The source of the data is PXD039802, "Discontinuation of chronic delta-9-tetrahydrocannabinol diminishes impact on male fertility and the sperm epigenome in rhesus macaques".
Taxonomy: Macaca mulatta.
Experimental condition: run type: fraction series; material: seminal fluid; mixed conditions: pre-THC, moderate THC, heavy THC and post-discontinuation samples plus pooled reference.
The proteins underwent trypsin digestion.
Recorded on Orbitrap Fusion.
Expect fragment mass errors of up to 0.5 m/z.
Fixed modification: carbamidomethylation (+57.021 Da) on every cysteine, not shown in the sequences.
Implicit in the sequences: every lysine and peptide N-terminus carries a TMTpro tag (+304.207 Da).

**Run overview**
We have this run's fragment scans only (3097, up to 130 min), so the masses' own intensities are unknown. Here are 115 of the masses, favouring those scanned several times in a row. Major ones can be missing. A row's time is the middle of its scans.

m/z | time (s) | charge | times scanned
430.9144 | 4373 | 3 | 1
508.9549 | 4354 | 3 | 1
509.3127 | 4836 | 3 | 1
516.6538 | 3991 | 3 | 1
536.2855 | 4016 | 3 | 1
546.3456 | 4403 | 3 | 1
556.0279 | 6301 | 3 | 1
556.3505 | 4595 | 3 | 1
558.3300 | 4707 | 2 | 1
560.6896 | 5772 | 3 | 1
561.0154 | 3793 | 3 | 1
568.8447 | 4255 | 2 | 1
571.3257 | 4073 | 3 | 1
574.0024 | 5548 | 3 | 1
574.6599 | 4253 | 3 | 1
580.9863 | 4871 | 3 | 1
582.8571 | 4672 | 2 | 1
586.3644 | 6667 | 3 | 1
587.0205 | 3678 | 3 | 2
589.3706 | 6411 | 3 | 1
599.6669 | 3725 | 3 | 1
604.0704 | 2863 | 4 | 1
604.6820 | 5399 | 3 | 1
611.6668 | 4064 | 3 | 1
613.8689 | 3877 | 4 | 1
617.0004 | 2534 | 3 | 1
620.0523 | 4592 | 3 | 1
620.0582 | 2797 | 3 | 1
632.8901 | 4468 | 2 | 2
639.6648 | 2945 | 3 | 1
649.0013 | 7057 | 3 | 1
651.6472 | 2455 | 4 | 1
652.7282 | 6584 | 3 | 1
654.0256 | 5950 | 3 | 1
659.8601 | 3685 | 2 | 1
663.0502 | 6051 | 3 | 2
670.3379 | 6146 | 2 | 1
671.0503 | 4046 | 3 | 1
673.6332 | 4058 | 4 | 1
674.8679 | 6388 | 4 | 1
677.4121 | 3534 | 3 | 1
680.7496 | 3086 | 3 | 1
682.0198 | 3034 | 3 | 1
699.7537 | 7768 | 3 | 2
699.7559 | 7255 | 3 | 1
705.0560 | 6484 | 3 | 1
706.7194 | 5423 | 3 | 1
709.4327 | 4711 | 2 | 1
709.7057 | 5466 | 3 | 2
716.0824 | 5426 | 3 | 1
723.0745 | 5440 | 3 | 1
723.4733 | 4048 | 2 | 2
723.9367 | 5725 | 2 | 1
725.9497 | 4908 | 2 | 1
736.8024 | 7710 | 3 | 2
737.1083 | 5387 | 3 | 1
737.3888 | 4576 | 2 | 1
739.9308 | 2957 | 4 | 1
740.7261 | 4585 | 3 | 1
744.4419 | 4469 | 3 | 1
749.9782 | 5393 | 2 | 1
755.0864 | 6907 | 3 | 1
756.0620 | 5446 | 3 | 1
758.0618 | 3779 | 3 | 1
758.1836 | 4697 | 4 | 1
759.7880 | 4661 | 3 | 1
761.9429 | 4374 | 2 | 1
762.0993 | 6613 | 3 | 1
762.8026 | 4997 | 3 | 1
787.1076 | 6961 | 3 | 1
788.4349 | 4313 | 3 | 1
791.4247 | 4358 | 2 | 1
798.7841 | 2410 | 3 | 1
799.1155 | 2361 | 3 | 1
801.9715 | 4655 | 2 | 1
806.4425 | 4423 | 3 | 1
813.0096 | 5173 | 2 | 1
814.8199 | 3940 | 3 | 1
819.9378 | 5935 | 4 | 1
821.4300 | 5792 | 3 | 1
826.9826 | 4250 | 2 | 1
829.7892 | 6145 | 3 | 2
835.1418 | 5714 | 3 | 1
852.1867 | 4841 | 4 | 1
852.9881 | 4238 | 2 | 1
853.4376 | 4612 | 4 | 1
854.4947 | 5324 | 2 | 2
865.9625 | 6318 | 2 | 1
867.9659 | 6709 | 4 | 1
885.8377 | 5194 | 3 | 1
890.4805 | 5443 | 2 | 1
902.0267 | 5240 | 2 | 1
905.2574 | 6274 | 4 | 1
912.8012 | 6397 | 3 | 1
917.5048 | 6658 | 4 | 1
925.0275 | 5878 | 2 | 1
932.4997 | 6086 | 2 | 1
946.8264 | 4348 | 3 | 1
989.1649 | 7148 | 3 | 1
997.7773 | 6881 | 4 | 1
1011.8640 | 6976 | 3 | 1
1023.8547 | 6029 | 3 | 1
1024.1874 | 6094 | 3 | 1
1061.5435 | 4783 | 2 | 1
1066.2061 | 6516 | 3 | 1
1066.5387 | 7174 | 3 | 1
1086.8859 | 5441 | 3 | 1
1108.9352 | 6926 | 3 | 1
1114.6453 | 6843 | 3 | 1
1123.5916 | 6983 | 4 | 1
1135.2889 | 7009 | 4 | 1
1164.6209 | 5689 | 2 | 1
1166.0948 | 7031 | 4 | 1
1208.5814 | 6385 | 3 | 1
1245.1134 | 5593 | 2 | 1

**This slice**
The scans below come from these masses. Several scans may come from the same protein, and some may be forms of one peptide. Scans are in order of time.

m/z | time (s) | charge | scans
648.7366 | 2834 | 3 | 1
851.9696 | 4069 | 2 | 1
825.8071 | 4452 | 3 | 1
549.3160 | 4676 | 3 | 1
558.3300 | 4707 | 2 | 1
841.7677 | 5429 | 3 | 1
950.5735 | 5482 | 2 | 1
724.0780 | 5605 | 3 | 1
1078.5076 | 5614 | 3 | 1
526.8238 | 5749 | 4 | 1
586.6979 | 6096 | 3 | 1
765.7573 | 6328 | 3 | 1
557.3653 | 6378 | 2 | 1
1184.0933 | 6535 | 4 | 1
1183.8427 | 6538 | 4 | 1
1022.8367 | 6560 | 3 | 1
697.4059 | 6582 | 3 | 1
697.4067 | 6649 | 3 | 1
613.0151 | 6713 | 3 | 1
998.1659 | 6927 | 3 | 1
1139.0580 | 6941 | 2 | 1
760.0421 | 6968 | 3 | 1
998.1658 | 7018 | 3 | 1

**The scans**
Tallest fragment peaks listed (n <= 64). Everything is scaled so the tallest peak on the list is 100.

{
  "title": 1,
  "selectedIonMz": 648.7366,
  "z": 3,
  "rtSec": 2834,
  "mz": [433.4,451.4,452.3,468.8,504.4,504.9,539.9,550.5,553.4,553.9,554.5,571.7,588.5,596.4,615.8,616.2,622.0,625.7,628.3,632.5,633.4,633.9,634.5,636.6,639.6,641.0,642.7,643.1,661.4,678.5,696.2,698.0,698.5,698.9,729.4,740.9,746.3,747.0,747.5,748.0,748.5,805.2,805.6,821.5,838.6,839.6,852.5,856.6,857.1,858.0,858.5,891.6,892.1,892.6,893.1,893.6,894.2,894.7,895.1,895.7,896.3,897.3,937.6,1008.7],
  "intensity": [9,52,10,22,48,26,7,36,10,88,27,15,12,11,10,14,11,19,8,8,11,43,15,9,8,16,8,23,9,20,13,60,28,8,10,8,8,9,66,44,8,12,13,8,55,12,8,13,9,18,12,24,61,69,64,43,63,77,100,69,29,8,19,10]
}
Proposed peptide: KQAAVCQVK (99%)
From: Cation-independent mannose-6-phosphate receptor (IGF2R, F6RDI1)
Annotated peaks: {"433.4": "b2^2 or y1-H2O", "451.4": "y1", "452.3": "y1 M+1", "504.4": "b4^2", "550.5": "y2", "553.9": "b5^2", "633.9": "b6^2", "643.1": "precursor-H2O^3", "678.5": "y3", "698.0": "b7^2", "747.5": "b8^2", "821.5": "y4-NH3", "838.6": "y4", "839.6": "y4 M+1", "937.6": "y5", "1008.7": "y6"}

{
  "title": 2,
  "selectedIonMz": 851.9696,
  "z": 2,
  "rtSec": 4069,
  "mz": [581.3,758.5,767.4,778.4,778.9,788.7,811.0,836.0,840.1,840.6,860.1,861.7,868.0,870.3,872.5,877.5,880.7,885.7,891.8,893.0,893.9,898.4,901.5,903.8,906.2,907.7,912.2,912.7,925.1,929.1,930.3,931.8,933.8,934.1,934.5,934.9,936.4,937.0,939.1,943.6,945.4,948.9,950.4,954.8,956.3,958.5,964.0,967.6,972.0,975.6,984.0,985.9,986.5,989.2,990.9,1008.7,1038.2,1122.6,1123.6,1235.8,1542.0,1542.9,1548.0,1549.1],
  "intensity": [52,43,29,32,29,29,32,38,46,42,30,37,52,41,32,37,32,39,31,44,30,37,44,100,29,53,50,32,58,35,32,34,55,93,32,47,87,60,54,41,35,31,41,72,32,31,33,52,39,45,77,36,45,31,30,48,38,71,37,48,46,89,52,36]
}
Proposed peptide: YISYNSYGK (90%)
From: Aminopeptidase (ENPEP, F7GTW9)
Annotated peaks: {"581.3": "b2", "758.5": "y4", "872.5": "y5", "945.4": "b5", "1122.6": "y7", "1123.6": "y7 M+1", "1235.8": "y8"}

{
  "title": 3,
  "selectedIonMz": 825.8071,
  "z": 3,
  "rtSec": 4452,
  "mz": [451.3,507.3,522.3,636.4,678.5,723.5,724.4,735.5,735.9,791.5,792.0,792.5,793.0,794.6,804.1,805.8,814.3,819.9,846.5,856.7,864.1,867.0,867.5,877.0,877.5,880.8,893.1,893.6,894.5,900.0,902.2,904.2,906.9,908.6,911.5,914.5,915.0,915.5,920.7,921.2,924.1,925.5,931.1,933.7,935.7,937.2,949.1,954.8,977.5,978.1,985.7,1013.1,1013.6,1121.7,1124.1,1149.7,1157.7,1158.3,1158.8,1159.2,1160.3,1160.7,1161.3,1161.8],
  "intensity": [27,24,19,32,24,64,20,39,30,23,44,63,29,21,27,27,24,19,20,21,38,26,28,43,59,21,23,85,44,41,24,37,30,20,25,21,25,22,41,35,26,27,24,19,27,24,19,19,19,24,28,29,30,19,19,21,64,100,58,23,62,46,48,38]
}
Proposed peptide: SDEKTWNLGLSNAK (99%)
From: Cation-independent mannose-6-phosphate receptor (IGF2R, F6RDI1)
Annotated peaks: {"451.3": "y1", "507.3": "b2", "522.3": "y2", "636.4": "y3 or b3", "678.5": "b6^2", "723.5": "y4", "724.4": "y4 M+1", "735.5": "b7^2", "792.0": "b8^2", "877.0": "b10^2", "893.6": "y6", "894.5": "y6 M+1", "920.7": "y11^2 or b11^2", "977.5": "b12^2", "1013.1": "b13^2"}

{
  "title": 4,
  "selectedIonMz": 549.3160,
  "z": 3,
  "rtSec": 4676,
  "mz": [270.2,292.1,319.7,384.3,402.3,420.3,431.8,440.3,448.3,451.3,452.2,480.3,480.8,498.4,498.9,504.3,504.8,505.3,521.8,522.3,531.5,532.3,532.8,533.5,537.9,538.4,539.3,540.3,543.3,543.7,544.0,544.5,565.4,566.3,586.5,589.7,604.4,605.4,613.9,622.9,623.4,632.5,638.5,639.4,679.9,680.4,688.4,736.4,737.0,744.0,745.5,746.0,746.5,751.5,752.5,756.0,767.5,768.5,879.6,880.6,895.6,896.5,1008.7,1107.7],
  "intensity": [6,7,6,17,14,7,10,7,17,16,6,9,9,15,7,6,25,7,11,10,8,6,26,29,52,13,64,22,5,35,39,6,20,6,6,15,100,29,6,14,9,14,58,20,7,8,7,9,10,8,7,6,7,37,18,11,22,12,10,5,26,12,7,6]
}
Proposed peptide: DIAYQLVHNIR (99%)
From: Alkaline phosphatase (ALPL, A0A1D5R5B1)
Annotated peaks: {"319.7": "y5^2", "384.3": "y3-H2O or b4^2", "402.3": "y3", "420.3": "b1", "440.3": "y7^2", "448.3": "b5^2", "504.8": "b6^2", "521.8": "y8^2", "533.5": "b2", "539.3": "y4", "540.3": "y4 M+1", "543.7": "precursor-H2O^3", "586.5": "b3-H2O", "604.4": "b3", "605.4": "b3 M+1", "622.9": "b8^2", "638.5": "y5", "639.4": "y5 M+1", "679.9": "b9^2", "736.4": "b10^2", "751.5": "y6", "752.5": "y6 M+1", "767.5": "b4", "768.5": "b4 M+1", "879.6": "y7", "880.6": "y7 M+1", "895.6": "b5", "896.5": "b5 M+1", "1008.7": "b6", "1107.7": "b7"}

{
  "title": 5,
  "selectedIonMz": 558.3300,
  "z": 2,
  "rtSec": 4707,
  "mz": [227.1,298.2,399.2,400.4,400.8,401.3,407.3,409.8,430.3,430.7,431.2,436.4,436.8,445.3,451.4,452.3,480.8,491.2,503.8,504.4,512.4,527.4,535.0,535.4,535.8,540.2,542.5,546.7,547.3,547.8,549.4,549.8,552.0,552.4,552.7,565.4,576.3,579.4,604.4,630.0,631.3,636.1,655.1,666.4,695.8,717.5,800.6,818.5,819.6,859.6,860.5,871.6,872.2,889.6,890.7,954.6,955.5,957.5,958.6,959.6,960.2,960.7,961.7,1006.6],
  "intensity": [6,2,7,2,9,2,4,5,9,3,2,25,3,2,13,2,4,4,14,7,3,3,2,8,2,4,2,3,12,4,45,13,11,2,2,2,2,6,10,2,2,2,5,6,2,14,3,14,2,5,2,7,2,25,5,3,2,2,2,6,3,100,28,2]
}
Proposed peptide: WILTAAH (99%)
From: Complement C1r subcomponent-like protein (C1RL, H9EXP2)
Annotated peaks: {"227.1": "y2", "298.2": "y3", "399.2": "y4", "400.4": "y4 M+1", "491.2": "b1", "512.4": "y5", "549.4": "precursor-H2O^2", "604.4": "b2", "717.5": "b3", "800.6": "b4-H2O", "818.5": "b4", "819.6": "b4 M+1", "871.6": "b5-H2O", "889.6": "b5", "890.7": "b5 M+1", "960.7": "b6", "961.7": "b6 M+1"}

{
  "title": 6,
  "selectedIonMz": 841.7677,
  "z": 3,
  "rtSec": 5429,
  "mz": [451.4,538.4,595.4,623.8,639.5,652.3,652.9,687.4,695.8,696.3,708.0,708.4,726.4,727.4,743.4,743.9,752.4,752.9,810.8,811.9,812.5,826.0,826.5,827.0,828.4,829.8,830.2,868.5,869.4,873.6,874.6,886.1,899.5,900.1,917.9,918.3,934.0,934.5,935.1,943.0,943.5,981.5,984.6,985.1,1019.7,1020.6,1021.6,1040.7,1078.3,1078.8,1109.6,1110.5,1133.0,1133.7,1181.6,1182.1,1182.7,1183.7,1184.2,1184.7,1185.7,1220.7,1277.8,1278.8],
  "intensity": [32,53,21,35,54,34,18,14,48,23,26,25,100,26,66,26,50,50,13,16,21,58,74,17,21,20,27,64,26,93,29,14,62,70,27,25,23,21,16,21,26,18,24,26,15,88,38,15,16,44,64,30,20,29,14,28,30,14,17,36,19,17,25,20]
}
Proposed peptide: GEMMDLQHGSLFFSTSK (99%)
From: L-lactate dehydrogenase (LDHC, F6R1L3)
Annotated peaks: {"451.4": "y1", "538.4": "y2", "623.8": "b8^2", "639.5": "y3", "652.3": "b9^2", "695.8": "b10^2", "708.0": "y10^2", "726.4": "y4", "727.4": "y4 M+1", "752.4": "b11^2", "826.0": "b12^2", "828.4": "y12^2", "868.5": "b5", "869.4": "b5 M+1", "873.6": "y5", "874.6": "y5 M+1", "886.1": "y13^2", "899.5": "b13^2", "934.0": "b14-H2O^2", "981.5": "b6", "984.6": "b15-H2O^2", "1020.6": "y6", "1021.6": "y6 M+1", "1109.6": "b7", "1110.5": "b7 M+1", "1133.7": "y7", "1220.7": "y8", "1277.8": "y9", "1278.8": "y9 M+1"}

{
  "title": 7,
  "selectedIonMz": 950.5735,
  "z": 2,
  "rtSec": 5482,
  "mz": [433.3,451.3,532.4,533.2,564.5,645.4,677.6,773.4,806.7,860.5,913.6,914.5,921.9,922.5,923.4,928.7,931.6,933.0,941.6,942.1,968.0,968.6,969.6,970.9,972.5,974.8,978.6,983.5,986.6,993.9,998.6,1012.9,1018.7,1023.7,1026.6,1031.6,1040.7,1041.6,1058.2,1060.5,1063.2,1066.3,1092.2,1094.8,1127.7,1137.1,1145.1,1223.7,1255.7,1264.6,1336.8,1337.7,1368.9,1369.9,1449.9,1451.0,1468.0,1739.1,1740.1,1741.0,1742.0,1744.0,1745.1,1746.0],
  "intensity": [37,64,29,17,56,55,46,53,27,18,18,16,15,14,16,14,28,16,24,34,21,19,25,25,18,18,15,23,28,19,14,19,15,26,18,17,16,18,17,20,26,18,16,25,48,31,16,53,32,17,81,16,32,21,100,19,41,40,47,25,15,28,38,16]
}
Proposed peptide: QVIQSAYEIIK (99%)
From: L-lactate dehydrogenase (LDHC, F6R1L3)
Annotated peaks: {"433.3": "b1", "451.3": "y1", "532.4": "b2", "564.5": "y2", "645.4": "b3", "677.6": "y3", "773.4": "b4", "806.7": "y4", "860.5": "b5", "913.6": "b6-H2O", "931.6": "b6", "941.6": "precursor-H2O^2", "969.6": "y5", "1023.7": "y6-NH3", "1040.7": "y6", "1094.8": "b7", "1127.7": "y7", "1223.7": "b8", "1255.7": "y8", "1336.8": "b9", "1337.7": "b9 M+1", "1368.9": "y9", "1369.9": "y9 M+1", "1449.9": "b10", "1451.0": "b10 M+1", "1468.0": "y10"}

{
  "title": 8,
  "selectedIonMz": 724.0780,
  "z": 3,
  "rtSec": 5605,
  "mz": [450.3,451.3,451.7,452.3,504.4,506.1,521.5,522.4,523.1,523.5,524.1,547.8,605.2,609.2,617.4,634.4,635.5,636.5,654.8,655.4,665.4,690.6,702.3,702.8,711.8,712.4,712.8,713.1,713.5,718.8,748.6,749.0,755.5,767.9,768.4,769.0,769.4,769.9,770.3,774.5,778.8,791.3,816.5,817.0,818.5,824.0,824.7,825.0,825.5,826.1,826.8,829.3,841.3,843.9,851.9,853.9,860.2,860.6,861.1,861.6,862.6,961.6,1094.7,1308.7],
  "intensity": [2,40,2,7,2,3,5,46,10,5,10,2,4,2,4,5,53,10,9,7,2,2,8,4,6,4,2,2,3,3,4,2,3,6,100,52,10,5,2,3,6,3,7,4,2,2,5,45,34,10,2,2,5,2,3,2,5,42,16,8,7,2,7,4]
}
Proposed peptide: FTCQGPVDVNILAK (99%)
From: Slit homolog 2 protein (SLIT2, F7H9D1)
Annotated peaks: {"451.3": "y1", "522.4": "y2", "547.8": "b7^2", "617.4": "y3-H2O", "635.5": "y3", "636.5": "y3 M+1", "654.8": "b9^2", "711.8": "b10^2", "748.6": "y4", "768.4": "b11^2", "825.0": "b12^2", "860.2": "y13^2", "961.6": "y6", "1094.7": "b7", "1308.7": "b9"}

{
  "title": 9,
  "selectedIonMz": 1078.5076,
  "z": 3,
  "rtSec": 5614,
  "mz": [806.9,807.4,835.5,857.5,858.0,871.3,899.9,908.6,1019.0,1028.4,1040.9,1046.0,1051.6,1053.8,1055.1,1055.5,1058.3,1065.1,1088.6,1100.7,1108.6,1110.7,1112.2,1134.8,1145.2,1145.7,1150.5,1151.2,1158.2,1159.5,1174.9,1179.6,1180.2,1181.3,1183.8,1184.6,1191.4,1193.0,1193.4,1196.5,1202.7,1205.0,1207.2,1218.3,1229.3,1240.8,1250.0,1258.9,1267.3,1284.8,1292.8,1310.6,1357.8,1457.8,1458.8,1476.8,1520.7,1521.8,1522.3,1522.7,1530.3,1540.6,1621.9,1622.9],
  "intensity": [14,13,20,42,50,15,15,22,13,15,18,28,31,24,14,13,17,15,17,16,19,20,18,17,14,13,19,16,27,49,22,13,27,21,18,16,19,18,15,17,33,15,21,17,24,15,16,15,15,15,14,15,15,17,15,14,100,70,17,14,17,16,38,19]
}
Proposed peptide: QTCTLFFSWHTPLACEQATECSVR (90%)
From: Cation-independent mannose-6-phosphate receptor (IGF2R, F6RDI1)
Annotated peaks: {"857.5": "b11^2", "908.6": "b5", "1055.5": "b6", "1202.7": "b7", "1292.8": "b19^2", "1310.6": "y11", "1457.8": "b9-H2O", "1458.8": "b9-H2O M+1", "1520.7": "y13", "1521.8": "y13 M+1", "1530.3": "b23^2", "1621.9": "y14", "1622.9": "y14 M+1"}

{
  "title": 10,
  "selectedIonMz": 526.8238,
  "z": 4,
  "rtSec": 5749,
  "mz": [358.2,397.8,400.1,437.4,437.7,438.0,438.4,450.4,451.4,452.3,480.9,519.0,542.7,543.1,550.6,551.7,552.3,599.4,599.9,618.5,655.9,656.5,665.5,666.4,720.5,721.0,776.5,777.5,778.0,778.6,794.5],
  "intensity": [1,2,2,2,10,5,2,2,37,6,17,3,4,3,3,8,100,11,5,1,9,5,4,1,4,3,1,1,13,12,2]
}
Proposed peptide: VVDKFLEDVK (90%)
Annotated peaks: {"397.8": "y4^2", "451.4": "y1", "452.3": "y1 M+1", "550.6": "y2", "599.4": "b5^2", "655.9": "b6^2", "665.5": "y3", "666.4": "y3 M+1", "720.5": "b7^2", "778.0": "b8^2", "794.5": "y4"}

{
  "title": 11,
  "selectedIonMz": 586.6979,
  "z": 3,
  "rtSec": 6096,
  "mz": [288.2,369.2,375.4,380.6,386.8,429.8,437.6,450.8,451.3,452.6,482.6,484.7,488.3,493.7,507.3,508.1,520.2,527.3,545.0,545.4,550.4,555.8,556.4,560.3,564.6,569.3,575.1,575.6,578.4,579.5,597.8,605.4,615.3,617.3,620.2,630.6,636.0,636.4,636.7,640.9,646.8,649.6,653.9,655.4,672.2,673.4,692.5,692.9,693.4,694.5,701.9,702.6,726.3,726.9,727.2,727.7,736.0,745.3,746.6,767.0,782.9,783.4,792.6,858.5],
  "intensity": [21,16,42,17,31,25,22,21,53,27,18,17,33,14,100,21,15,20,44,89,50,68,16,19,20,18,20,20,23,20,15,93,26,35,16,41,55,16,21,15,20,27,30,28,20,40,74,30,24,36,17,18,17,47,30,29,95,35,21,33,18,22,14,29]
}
Proposed peptide: AIAIVQLQELSLR (90%)
From: Macrophage colony-stimulating factor 1 (CSF1, F7HQ06)
Annotated peaks: {"288.2": "y2", "375.4": "y3", "429.8": "y7^2", "450.8": "b6^2", "488.3": "y4", "493.7": "y8^2", "507.3": "b7^2", "560.3": "b3", "617.3": "y5", "636.0": "b9^2", "673.4": "b4", "736.0": "b11^2", "745.3": "y6", "792.6": "b12^2", "858.5": "y7"}

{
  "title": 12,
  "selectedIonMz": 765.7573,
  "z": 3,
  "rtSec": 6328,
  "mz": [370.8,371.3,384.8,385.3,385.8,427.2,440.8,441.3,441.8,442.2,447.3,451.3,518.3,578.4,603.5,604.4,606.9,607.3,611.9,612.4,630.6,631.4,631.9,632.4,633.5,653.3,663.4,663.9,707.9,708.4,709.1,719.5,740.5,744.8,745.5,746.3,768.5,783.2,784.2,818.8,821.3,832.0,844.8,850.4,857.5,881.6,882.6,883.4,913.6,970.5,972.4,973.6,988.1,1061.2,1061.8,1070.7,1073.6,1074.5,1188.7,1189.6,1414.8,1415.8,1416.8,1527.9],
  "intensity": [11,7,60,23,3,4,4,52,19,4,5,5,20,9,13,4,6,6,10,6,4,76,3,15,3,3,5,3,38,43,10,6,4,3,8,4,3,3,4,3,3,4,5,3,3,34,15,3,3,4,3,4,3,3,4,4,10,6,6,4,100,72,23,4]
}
Proposed peptide: VNIHIPEDTNLFFLYR (99%)
From: Hexosyltransferase (B3GALNT1, F6UCJ0)
Annotated peaks: {"384.8": "b4^2", "441.3": "b5^2", "451.3": "y3", "518.3": "b2", "603.5": "a3", "611.9": "b8^2", "631.4": "b3", "707.9": "y11^2", "719.5": "b10^2", "740.5": "a4", "745.5": "y5", "746.3": "y5 M+1", "768.5": "b4", "881.6": "b5", "882.6": "b5 M+1", "972.4": "y7", "1061.2": "b15^2", "1073.6": "y8", "1074.5": "y8 M+1", "1188.7": "y9", "1189.6": "y9 M+1", "1414.8": "y11", "1415.8": "y11 M+1", "1527.9": "y12"}

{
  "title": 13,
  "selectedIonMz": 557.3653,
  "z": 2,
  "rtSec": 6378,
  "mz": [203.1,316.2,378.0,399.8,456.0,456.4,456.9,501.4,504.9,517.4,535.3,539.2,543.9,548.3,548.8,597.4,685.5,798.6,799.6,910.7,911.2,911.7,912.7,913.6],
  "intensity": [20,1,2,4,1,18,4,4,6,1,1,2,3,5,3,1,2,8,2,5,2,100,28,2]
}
Proposed peptide: VLPALLPS (99%)
From: Fumarylacetoacetase (FAH, A0A5F7ZA43)
Annotated peaks: {"203.1": "y2", "316.2": "y3", "517.4": "b2", "548.3": "precursor-H2O^2", "685.5": "b4", "798.6": "b5", "799.6": "b5 M+1", "911.7": "b6", "912.7": "b6 M+1"}

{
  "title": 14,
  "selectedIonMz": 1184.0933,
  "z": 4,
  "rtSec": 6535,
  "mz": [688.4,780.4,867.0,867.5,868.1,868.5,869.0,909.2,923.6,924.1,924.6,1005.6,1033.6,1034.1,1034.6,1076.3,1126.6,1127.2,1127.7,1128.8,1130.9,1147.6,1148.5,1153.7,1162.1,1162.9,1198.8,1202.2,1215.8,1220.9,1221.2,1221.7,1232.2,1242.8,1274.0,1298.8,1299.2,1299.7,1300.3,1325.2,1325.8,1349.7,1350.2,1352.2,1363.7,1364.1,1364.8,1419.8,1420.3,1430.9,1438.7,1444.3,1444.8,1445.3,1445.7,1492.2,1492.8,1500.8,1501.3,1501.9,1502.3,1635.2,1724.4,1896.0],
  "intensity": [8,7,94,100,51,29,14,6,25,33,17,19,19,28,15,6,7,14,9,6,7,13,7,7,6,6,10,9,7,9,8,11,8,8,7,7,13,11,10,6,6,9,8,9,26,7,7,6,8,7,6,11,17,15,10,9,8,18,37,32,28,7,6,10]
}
Proposed peptide: DTCVGDSGGPLTCDGVLQGVTSWGYIPCGSPN(deam)KPAVFVR (50%) or DTCVGDSGGPLTCDGVLQ(deam)GVTSWGYIPCGSPNKPAVFVR (15%) or DTCVGDSGGPLTCDGVLQGVTSWGYIPCGSPNKPAVFVR with an M+1 precursor (10%) or none of these (25%)
From: Peptidase S1 domain-containing protein (EGK_10940, A0A8J8XHD4), if the peptide is right
Annotated peaks (first sequence): {"688.4": "y6", "780.4": "b4", "867.5": "y13^2", "924.1": "y14^2", "1005.6": "y15^2", "1034.1": "y16^2", "1127.2": "y17^2", "1153.7": "b9", "1221.2": "y19^2", "1299.2": "y21^2", "1325.2": "b23-H2O^2", "1363.7": "b11", "1444.3": "b25^2", "1500.8": "b26^2", "1635.2": "y27^2", "1896.0": "b16"}

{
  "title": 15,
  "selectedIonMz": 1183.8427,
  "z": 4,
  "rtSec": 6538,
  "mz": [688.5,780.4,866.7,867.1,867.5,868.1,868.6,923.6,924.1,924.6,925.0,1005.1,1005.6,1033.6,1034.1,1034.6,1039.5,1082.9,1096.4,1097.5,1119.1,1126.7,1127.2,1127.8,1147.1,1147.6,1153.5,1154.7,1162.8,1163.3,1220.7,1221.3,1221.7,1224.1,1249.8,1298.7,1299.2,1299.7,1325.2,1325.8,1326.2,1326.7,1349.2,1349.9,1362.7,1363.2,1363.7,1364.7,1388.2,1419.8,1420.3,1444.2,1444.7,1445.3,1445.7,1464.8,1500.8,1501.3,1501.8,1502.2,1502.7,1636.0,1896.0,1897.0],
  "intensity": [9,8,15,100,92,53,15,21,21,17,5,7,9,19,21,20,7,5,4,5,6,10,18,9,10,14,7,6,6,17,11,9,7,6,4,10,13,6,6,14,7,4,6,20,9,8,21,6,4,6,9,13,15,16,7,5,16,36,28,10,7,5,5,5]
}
Proposed peptide: DTCVGDSGGPLTCDGVLQGVTSWGYIPCGSPNKPAVFVR (90%)
From: Peptidase S1 domain-containing protein (EGK_10940, A0A8J8XHD4)
Annotated peaks: {"688.5": "y6", "780.4": "b4", "867.1": "y13^2", "923.6": "y14^2", "1033.6": "y16^2", "1039.5": "b7", "1096.4": "b8", "1097.5": "b19^2", "1126.7": "y17^2", "1147.1": "b20^2", "1153.5": "b9", "1154.7": "b9 M+1", "1220.7": "y19^2", "1298.7": "y21^2", "1325.2": "b23-H2O^2", "1362.7": "y22^2 or b24^2", "1363.7": "b11", "1364.7": "b11 M+1", "1444.2": "b25^2", "1464.8": "b12", "1500.8": "b26^2", "1636.0": "y12", "1896.0": "b16", "1897.0": "b16 M+1"}

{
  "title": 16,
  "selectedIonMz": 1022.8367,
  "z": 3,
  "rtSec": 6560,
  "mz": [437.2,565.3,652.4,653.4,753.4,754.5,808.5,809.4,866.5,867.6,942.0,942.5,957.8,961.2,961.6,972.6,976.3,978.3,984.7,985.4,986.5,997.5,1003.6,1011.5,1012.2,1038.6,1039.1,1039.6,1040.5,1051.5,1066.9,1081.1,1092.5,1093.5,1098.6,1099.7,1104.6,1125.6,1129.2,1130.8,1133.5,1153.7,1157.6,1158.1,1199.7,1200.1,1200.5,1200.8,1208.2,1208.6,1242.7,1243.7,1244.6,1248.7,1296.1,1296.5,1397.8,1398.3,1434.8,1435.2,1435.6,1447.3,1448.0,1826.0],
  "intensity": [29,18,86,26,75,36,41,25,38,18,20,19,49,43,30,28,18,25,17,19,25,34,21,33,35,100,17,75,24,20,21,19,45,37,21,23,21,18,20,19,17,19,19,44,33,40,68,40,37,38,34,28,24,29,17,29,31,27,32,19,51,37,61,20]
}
Proposed peptide: QGVGSSSMPLWDFQGSTMLTSQYVR (90%)
From: Lectin, mannose binding 2 (LMAN2, A0A5F7ZHW5)
Annotated peaks: {"437.2": "y3", "565.3": "y4", "652.4": "y5", "653.4": "y5 M+1", "753.4": "y6", "754.5": "y6 M+1", "866.5": "y7", "867.6": "y7 M+1", "942.0": "b15^2", "985.4": "b16^2", "997.5": "y8", "1038.6": "b8", "1098.6": "y9", "1157.6": "b19^2", "1208.2": "b20^2", "1242.7": "y11", "1243.7": "y11 M+1", "1248.7": "b10", "1434.8": "b11"}

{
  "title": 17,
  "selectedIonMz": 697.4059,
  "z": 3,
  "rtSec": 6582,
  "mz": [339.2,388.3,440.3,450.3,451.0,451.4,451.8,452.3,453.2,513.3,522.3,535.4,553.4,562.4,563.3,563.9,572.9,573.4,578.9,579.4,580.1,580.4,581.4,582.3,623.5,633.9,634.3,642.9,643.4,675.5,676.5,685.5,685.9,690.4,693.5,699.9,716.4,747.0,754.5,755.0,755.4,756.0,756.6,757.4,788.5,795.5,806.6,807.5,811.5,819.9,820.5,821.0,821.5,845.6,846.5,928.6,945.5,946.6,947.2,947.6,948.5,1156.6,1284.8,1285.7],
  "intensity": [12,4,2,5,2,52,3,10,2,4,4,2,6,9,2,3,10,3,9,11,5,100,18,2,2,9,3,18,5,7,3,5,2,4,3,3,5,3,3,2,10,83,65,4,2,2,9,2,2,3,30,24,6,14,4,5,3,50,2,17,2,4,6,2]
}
Proposed peptide: TFYETPLQLLEK (99%)
From: Macrophage colony-stimulating factor 1 (CSF1, F7HQ06)
Annotated peaks: {"451.4": "y1", "513.3": "b6-H2O^2", "522.3": "b6^2", "535.4": "b2-H2O", "553.4": "b2", "562.4": "y2-H2O", "563.3": "y2-H2O M+1", "572.9": "y7^2", "578.9": "b7^2", "580.4": "y2", "581.4": "y2 M+1", "623.5": "y8^2", "633.9": "b8-H2O^2", "642.9": "b8^2", "675.5": "y3-H2O", "690.4": "b9-H2O^2", "693.5": "y3", "716.4": "b3", "756.0": "b10^2", "788.5": "y4-H2O", "806.6": "y4", "807.5": "y4 M+1", "811.5": "b11-H2O^2", "820.5": "b11^2", "845.6": "b4", "846.5": "b4 M+1", "928.6": "b5-H2O", "946.6": "b5", "1156.6": "b7", "1284.8": "b8", "1285.7": "b8 M+1"}

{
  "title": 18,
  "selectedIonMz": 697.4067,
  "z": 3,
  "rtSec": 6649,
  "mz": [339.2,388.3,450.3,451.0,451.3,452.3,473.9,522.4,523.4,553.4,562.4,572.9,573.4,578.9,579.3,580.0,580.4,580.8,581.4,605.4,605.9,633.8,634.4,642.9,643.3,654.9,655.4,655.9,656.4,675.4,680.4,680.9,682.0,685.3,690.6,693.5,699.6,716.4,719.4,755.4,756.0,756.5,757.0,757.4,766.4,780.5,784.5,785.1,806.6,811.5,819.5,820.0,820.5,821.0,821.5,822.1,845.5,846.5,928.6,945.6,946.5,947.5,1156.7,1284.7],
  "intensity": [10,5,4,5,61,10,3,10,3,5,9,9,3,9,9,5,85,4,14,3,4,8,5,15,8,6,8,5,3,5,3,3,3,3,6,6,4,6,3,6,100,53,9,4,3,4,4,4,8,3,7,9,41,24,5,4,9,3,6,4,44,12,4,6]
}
The same precursor as scan 17. The peaks in common include that scan's b8^2, b10^2, b11^2, y1, y2, y3, y4 and y7^2.
Proposed peptide: TFYETPLQLLEK (99%)
From: Macrophage colony-stimulating factor 1 (CSF1, F7HQ06)
Annotated peaks: {"451.3": "y1", "452.3": "y1 M+1", "522.4": "b6^2", "553.4": "b2", "562.4": "y2-H2O", "572.9": "y7^2", "578.9": "b7^2", "580.4": "y2", "642.9": "b8^2", "675.4": "y3-H2O", "693.5": "y3", "716.4": "b3", "756.0": "b10^2", "806.6": "y4", "811.5": "b11-H2O^2", "820.5": "b11^2", "845.5": "b4", "846.5": "b4 M+1", "946.5": "b5", "947.5": "b5 M+1", "1156.7": "b7", "1284.7": "b8"}

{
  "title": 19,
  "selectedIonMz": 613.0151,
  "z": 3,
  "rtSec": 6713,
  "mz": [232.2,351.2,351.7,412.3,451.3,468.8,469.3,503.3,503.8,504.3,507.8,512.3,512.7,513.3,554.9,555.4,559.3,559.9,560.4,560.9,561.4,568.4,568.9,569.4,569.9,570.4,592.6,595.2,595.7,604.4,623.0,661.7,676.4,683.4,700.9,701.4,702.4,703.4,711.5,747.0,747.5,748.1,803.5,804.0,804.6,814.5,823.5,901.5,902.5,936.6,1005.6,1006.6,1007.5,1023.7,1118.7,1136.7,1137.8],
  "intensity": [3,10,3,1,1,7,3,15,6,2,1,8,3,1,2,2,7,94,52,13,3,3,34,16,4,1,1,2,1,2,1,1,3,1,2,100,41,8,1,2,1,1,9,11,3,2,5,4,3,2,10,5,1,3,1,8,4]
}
Proposed peptide: EEIFLSIPCVLGR (99%)
From: L-lactate dehydrogenase (LDHC, F6R1L3)
Annotated peaks: {"232.2": "y2", "351.2": "y6^2", "503.3": "b6-H2O^2", "512.3": "b6^2", "559.9": "b7-H2O^2", "568.9": "b7^2", "604.4": "y5", "676.4": "b3", "701.4": "y6", "747.0": "b10^2", "803.5": "b11^2", "814.5": "y7", "823.5": "b4", "901.5": "y8", "902.5": "y8 M+1", "936.6": "b5", "1005.6": "b6-H2O", "1006.6": "b6-H2O M+1", "1023.7": "b6", "1136.7": "b7", "1137.8": "b7 M+1"}

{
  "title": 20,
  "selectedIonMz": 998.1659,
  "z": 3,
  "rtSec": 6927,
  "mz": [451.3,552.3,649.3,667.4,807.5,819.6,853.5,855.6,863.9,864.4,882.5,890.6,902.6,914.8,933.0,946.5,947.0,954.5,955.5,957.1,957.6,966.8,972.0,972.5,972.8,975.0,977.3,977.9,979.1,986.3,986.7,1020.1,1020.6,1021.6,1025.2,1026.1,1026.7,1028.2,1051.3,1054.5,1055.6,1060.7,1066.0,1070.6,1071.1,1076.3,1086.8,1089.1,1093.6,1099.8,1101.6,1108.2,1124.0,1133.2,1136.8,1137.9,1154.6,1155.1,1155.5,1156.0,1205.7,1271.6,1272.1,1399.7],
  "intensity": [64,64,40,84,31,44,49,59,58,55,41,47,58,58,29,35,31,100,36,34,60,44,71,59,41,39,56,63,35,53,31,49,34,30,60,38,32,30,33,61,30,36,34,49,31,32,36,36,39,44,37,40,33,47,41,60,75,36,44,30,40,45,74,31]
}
Proposed peptide: GNPVFTGEVDCTYFFTWDTK (90%)
From: Cation-independent mannose-6-phosphate receptor (IGF2R, F6RDI1)
Annotated peaks: {"451.3": "y1", "552.3": "y2", "667.4": "y3", "853.5": "y4", "946.5": "b14^2", "954.5": "y5", "955.5": "y5 M+1", "1020.1": "b15^2", "1070.6": "b16^2", "1101.6": "y6", "1205.7": "b9", "1272.1": "b19^2"}

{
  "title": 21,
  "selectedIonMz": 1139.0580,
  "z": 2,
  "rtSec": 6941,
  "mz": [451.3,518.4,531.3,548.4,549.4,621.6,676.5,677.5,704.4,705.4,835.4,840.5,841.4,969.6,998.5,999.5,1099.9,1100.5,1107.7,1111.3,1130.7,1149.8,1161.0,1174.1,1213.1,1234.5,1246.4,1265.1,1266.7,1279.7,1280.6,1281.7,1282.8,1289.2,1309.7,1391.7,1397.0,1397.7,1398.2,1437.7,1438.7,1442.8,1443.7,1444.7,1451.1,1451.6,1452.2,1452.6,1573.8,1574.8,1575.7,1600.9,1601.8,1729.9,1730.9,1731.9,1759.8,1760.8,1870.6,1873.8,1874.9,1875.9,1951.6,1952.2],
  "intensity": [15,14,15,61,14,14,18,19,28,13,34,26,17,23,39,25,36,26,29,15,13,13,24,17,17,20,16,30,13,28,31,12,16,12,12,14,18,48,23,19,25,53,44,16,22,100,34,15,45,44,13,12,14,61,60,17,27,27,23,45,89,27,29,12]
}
Proposed peptide: VNWMYFYEYEPIYR (99%)
From: Hexosyltransferase (B3GALNT1, F6UCJ0)
Annotated peaks: {"451.3": "y3", "518.4": "b2", "531.3": "y4-NH3", "548.4": "y4", "549.4": "y4 M+1", "676.5": "a3", "677.5": "y5", "704.4": "b3", "705.4": "b3 M+1", "835.4": "b4", "840.5": "y6", "841.4": "y6 M+1", "969.6": "y7", "998.5": "b5", "999.5": "b5 M+1", "1279.7": "y9", "1437.7": "b8", "1442.8": "y10", "1443.7": "y10 M+1", "1573.8": "y11", "1574.8": "y11 M+1", "1600.9": "b9", "1601.8": "b9 M+1", "1729.9": "b10", "1730.9": "b10 M+1", "1759.8": "y12", "1760.8": "y12 M+1", "1873.8": "y13"}

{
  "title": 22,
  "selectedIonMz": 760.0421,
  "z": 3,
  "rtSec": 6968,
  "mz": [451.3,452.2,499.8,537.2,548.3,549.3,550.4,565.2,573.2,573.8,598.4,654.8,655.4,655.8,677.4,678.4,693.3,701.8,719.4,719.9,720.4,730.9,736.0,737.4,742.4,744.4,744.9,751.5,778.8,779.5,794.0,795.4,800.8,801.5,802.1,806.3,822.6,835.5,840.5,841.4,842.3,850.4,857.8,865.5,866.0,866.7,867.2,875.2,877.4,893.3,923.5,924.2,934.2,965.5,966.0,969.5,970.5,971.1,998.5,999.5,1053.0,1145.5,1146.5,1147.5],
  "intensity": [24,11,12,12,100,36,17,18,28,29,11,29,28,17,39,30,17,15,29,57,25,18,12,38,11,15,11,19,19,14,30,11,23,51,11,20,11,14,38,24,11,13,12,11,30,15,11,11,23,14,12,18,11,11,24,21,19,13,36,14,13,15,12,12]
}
Proposed peptide: VNWMYFYEYEPIYR with an M+1 precursor (99%)
From: Hexosyltransferase (B3GALNT1, F6UCJ0)
Annotated peaks: {"451.3": "y3", "548.3": "y4", "549.3": "y4 M+1", "654.8": "b7^2", "677.4": "y5", "719.4": "b8^2", "800.8": "b9^2", "835.5": "b4", "840.5": "y6", "841.4": "y6 M+1", "865.5": "b10^2", "969.5": "y7", "998.5": "b5", "999.5": "b5 M+1", "1145.5": "b6", "1146.5": "b6 M+1"}

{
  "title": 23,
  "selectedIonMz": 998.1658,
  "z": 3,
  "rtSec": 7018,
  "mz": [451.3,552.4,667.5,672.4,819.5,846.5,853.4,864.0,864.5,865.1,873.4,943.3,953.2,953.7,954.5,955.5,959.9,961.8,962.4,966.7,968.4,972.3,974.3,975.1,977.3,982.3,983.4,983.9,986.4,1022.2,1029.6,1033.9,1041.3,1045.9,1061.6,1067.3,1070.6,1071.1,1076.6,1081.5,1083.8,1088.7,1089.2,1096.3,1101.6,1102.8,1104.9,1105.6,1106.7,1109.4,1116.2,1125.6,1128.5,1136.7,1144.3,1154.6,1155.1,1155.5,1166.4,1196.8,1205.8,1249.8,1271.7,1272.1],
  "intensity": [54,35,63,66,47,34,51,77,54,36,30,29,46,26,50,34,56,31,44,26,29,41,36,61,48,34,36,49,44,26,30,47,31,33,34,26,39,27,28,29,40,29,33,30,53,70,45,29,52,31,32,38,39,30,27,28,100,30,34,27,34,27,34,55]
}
Same precursor as scan 20, but 2 min later. Shared peaks include scan 20's b16^2, b19^2, y1, y2, y3, y4, y5 and y6.
Proposed peptide: GNPVFTGEVDCTYFFTWDTK (99%)
From: Cation-independent mannose-6-phosphate receptor (IGF2R, F6RDI1)
Annotated peaks: {"451.3": "y1", "552.4": "y2", "667.5": "y3", "672.4": "b4", "819.5": "b5", "853.4": "y4", "954.5": "y5", "955.5": "y5 M+1", "1070.6": "b16^2", "1101.6": "y6", "1154.6": "b17-H2O^2", "1271.7": "b19^2"}

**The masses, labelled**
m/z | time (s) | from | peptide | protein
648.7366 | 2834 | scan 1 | KQAAVCQVK | IGF2R
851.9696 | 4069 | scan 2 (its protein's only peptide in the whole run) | YISYNSYGK | ENPEP (rests on one peptide)
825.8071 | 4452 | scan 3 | SDEKTWNLGLSNAK | IGF2R
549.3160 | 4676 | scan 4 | DIAYQLVHNIR | ALPL
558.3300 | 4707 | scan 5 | WILTAAH | C1RL
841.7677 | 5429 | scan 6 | GEMMDLQHGSLFFSTSK | LDHC
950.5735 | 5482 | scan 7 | QVIQSAYEIIK | LDHC
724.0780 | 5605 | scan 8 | FTCQGPVDVNILAK | SLIT2
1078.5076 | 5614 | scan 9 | QTCTLFFSWHTPLACEQATECSVR | IGF2R
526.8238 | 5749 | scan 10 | VVDKFLEDVK | -
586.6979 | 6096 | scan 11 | AIAIVQLQELSLR | CSF1
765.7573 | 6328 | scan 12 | VNIHIPEDTNLFFLYR | B3GALNT1
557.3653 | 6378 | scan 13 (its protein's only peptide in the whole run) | VLPALLPS | FAH (rests on one peptide)
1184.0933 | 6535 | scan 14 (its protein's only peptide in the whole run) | DTCVGDSGGPLTCDGVLQGVTSWGYIPCGSPN(deam)KPAVFVR (uncertain) | Peptidase S1 domain-containing protein (A0A8J8XHD4), if the peptide is right (rests on one peptide)
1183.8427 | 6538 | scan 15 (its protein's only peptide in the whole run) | DTCVGDSGGPLTCDGVLQGVTSWGYIPCGSPNKPAVFVR | Peptidase S1 domain-containing protein (A0A8J8XHD4) (rests on one peptide)
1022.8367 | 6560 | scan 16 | QGVGSSSMPLWDFQGSTMLTSQYVR | LMAN2
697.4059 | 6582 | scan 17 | TFYETPLQLLEK | CSF1
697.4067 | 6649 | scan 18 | TFYETPLQLLEK | CSF1
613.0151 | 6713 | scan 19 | EEIFLSIPCVLGR | LDHC
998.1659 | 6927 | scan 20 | GNPVFTGEVDCTYFFTWDTK | IGF2R
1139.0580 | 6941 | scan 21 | VNWMYFYEYEPIYR | B3GALNT1
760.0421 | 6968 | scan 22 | VNWMYFYEYEPIYR with an M+1 precursor | B3GALNT1
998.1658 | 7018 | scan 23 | GNPVFTGEVDCTYFFTWDTK | IGF2R

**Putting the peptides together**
- Scans 1, 3, 9, 20 and 23: 4 peptides of Cation-independent mannose-6-phosphate receptor (IGF2R, F6RDI1). These scans cover residues 377-385, 444-463, 684-697 and 1632-1655 of its 2491 residues.
- Scans 6, 7 and 19: 3 peptides of L-lactate dehydrogenase (LDHC, F6R1L3). These scans cover residues 78-94, 251-261 and 303-315 of its 343 residues.
- Scans 11, 17 and 18: 2 peptides of Macrophage colony-stimulating factor 1 (CSF1, F7HQ06). These scans cover residues 106-118 and 137-148 of its 555 residues.
- Scans 12, 21 and 22: 2 peptides of Hexosyltransferase (B3GALNT1, F6UCJ0). These scans cover residues 47-60 and 279-294 of its 331 residues.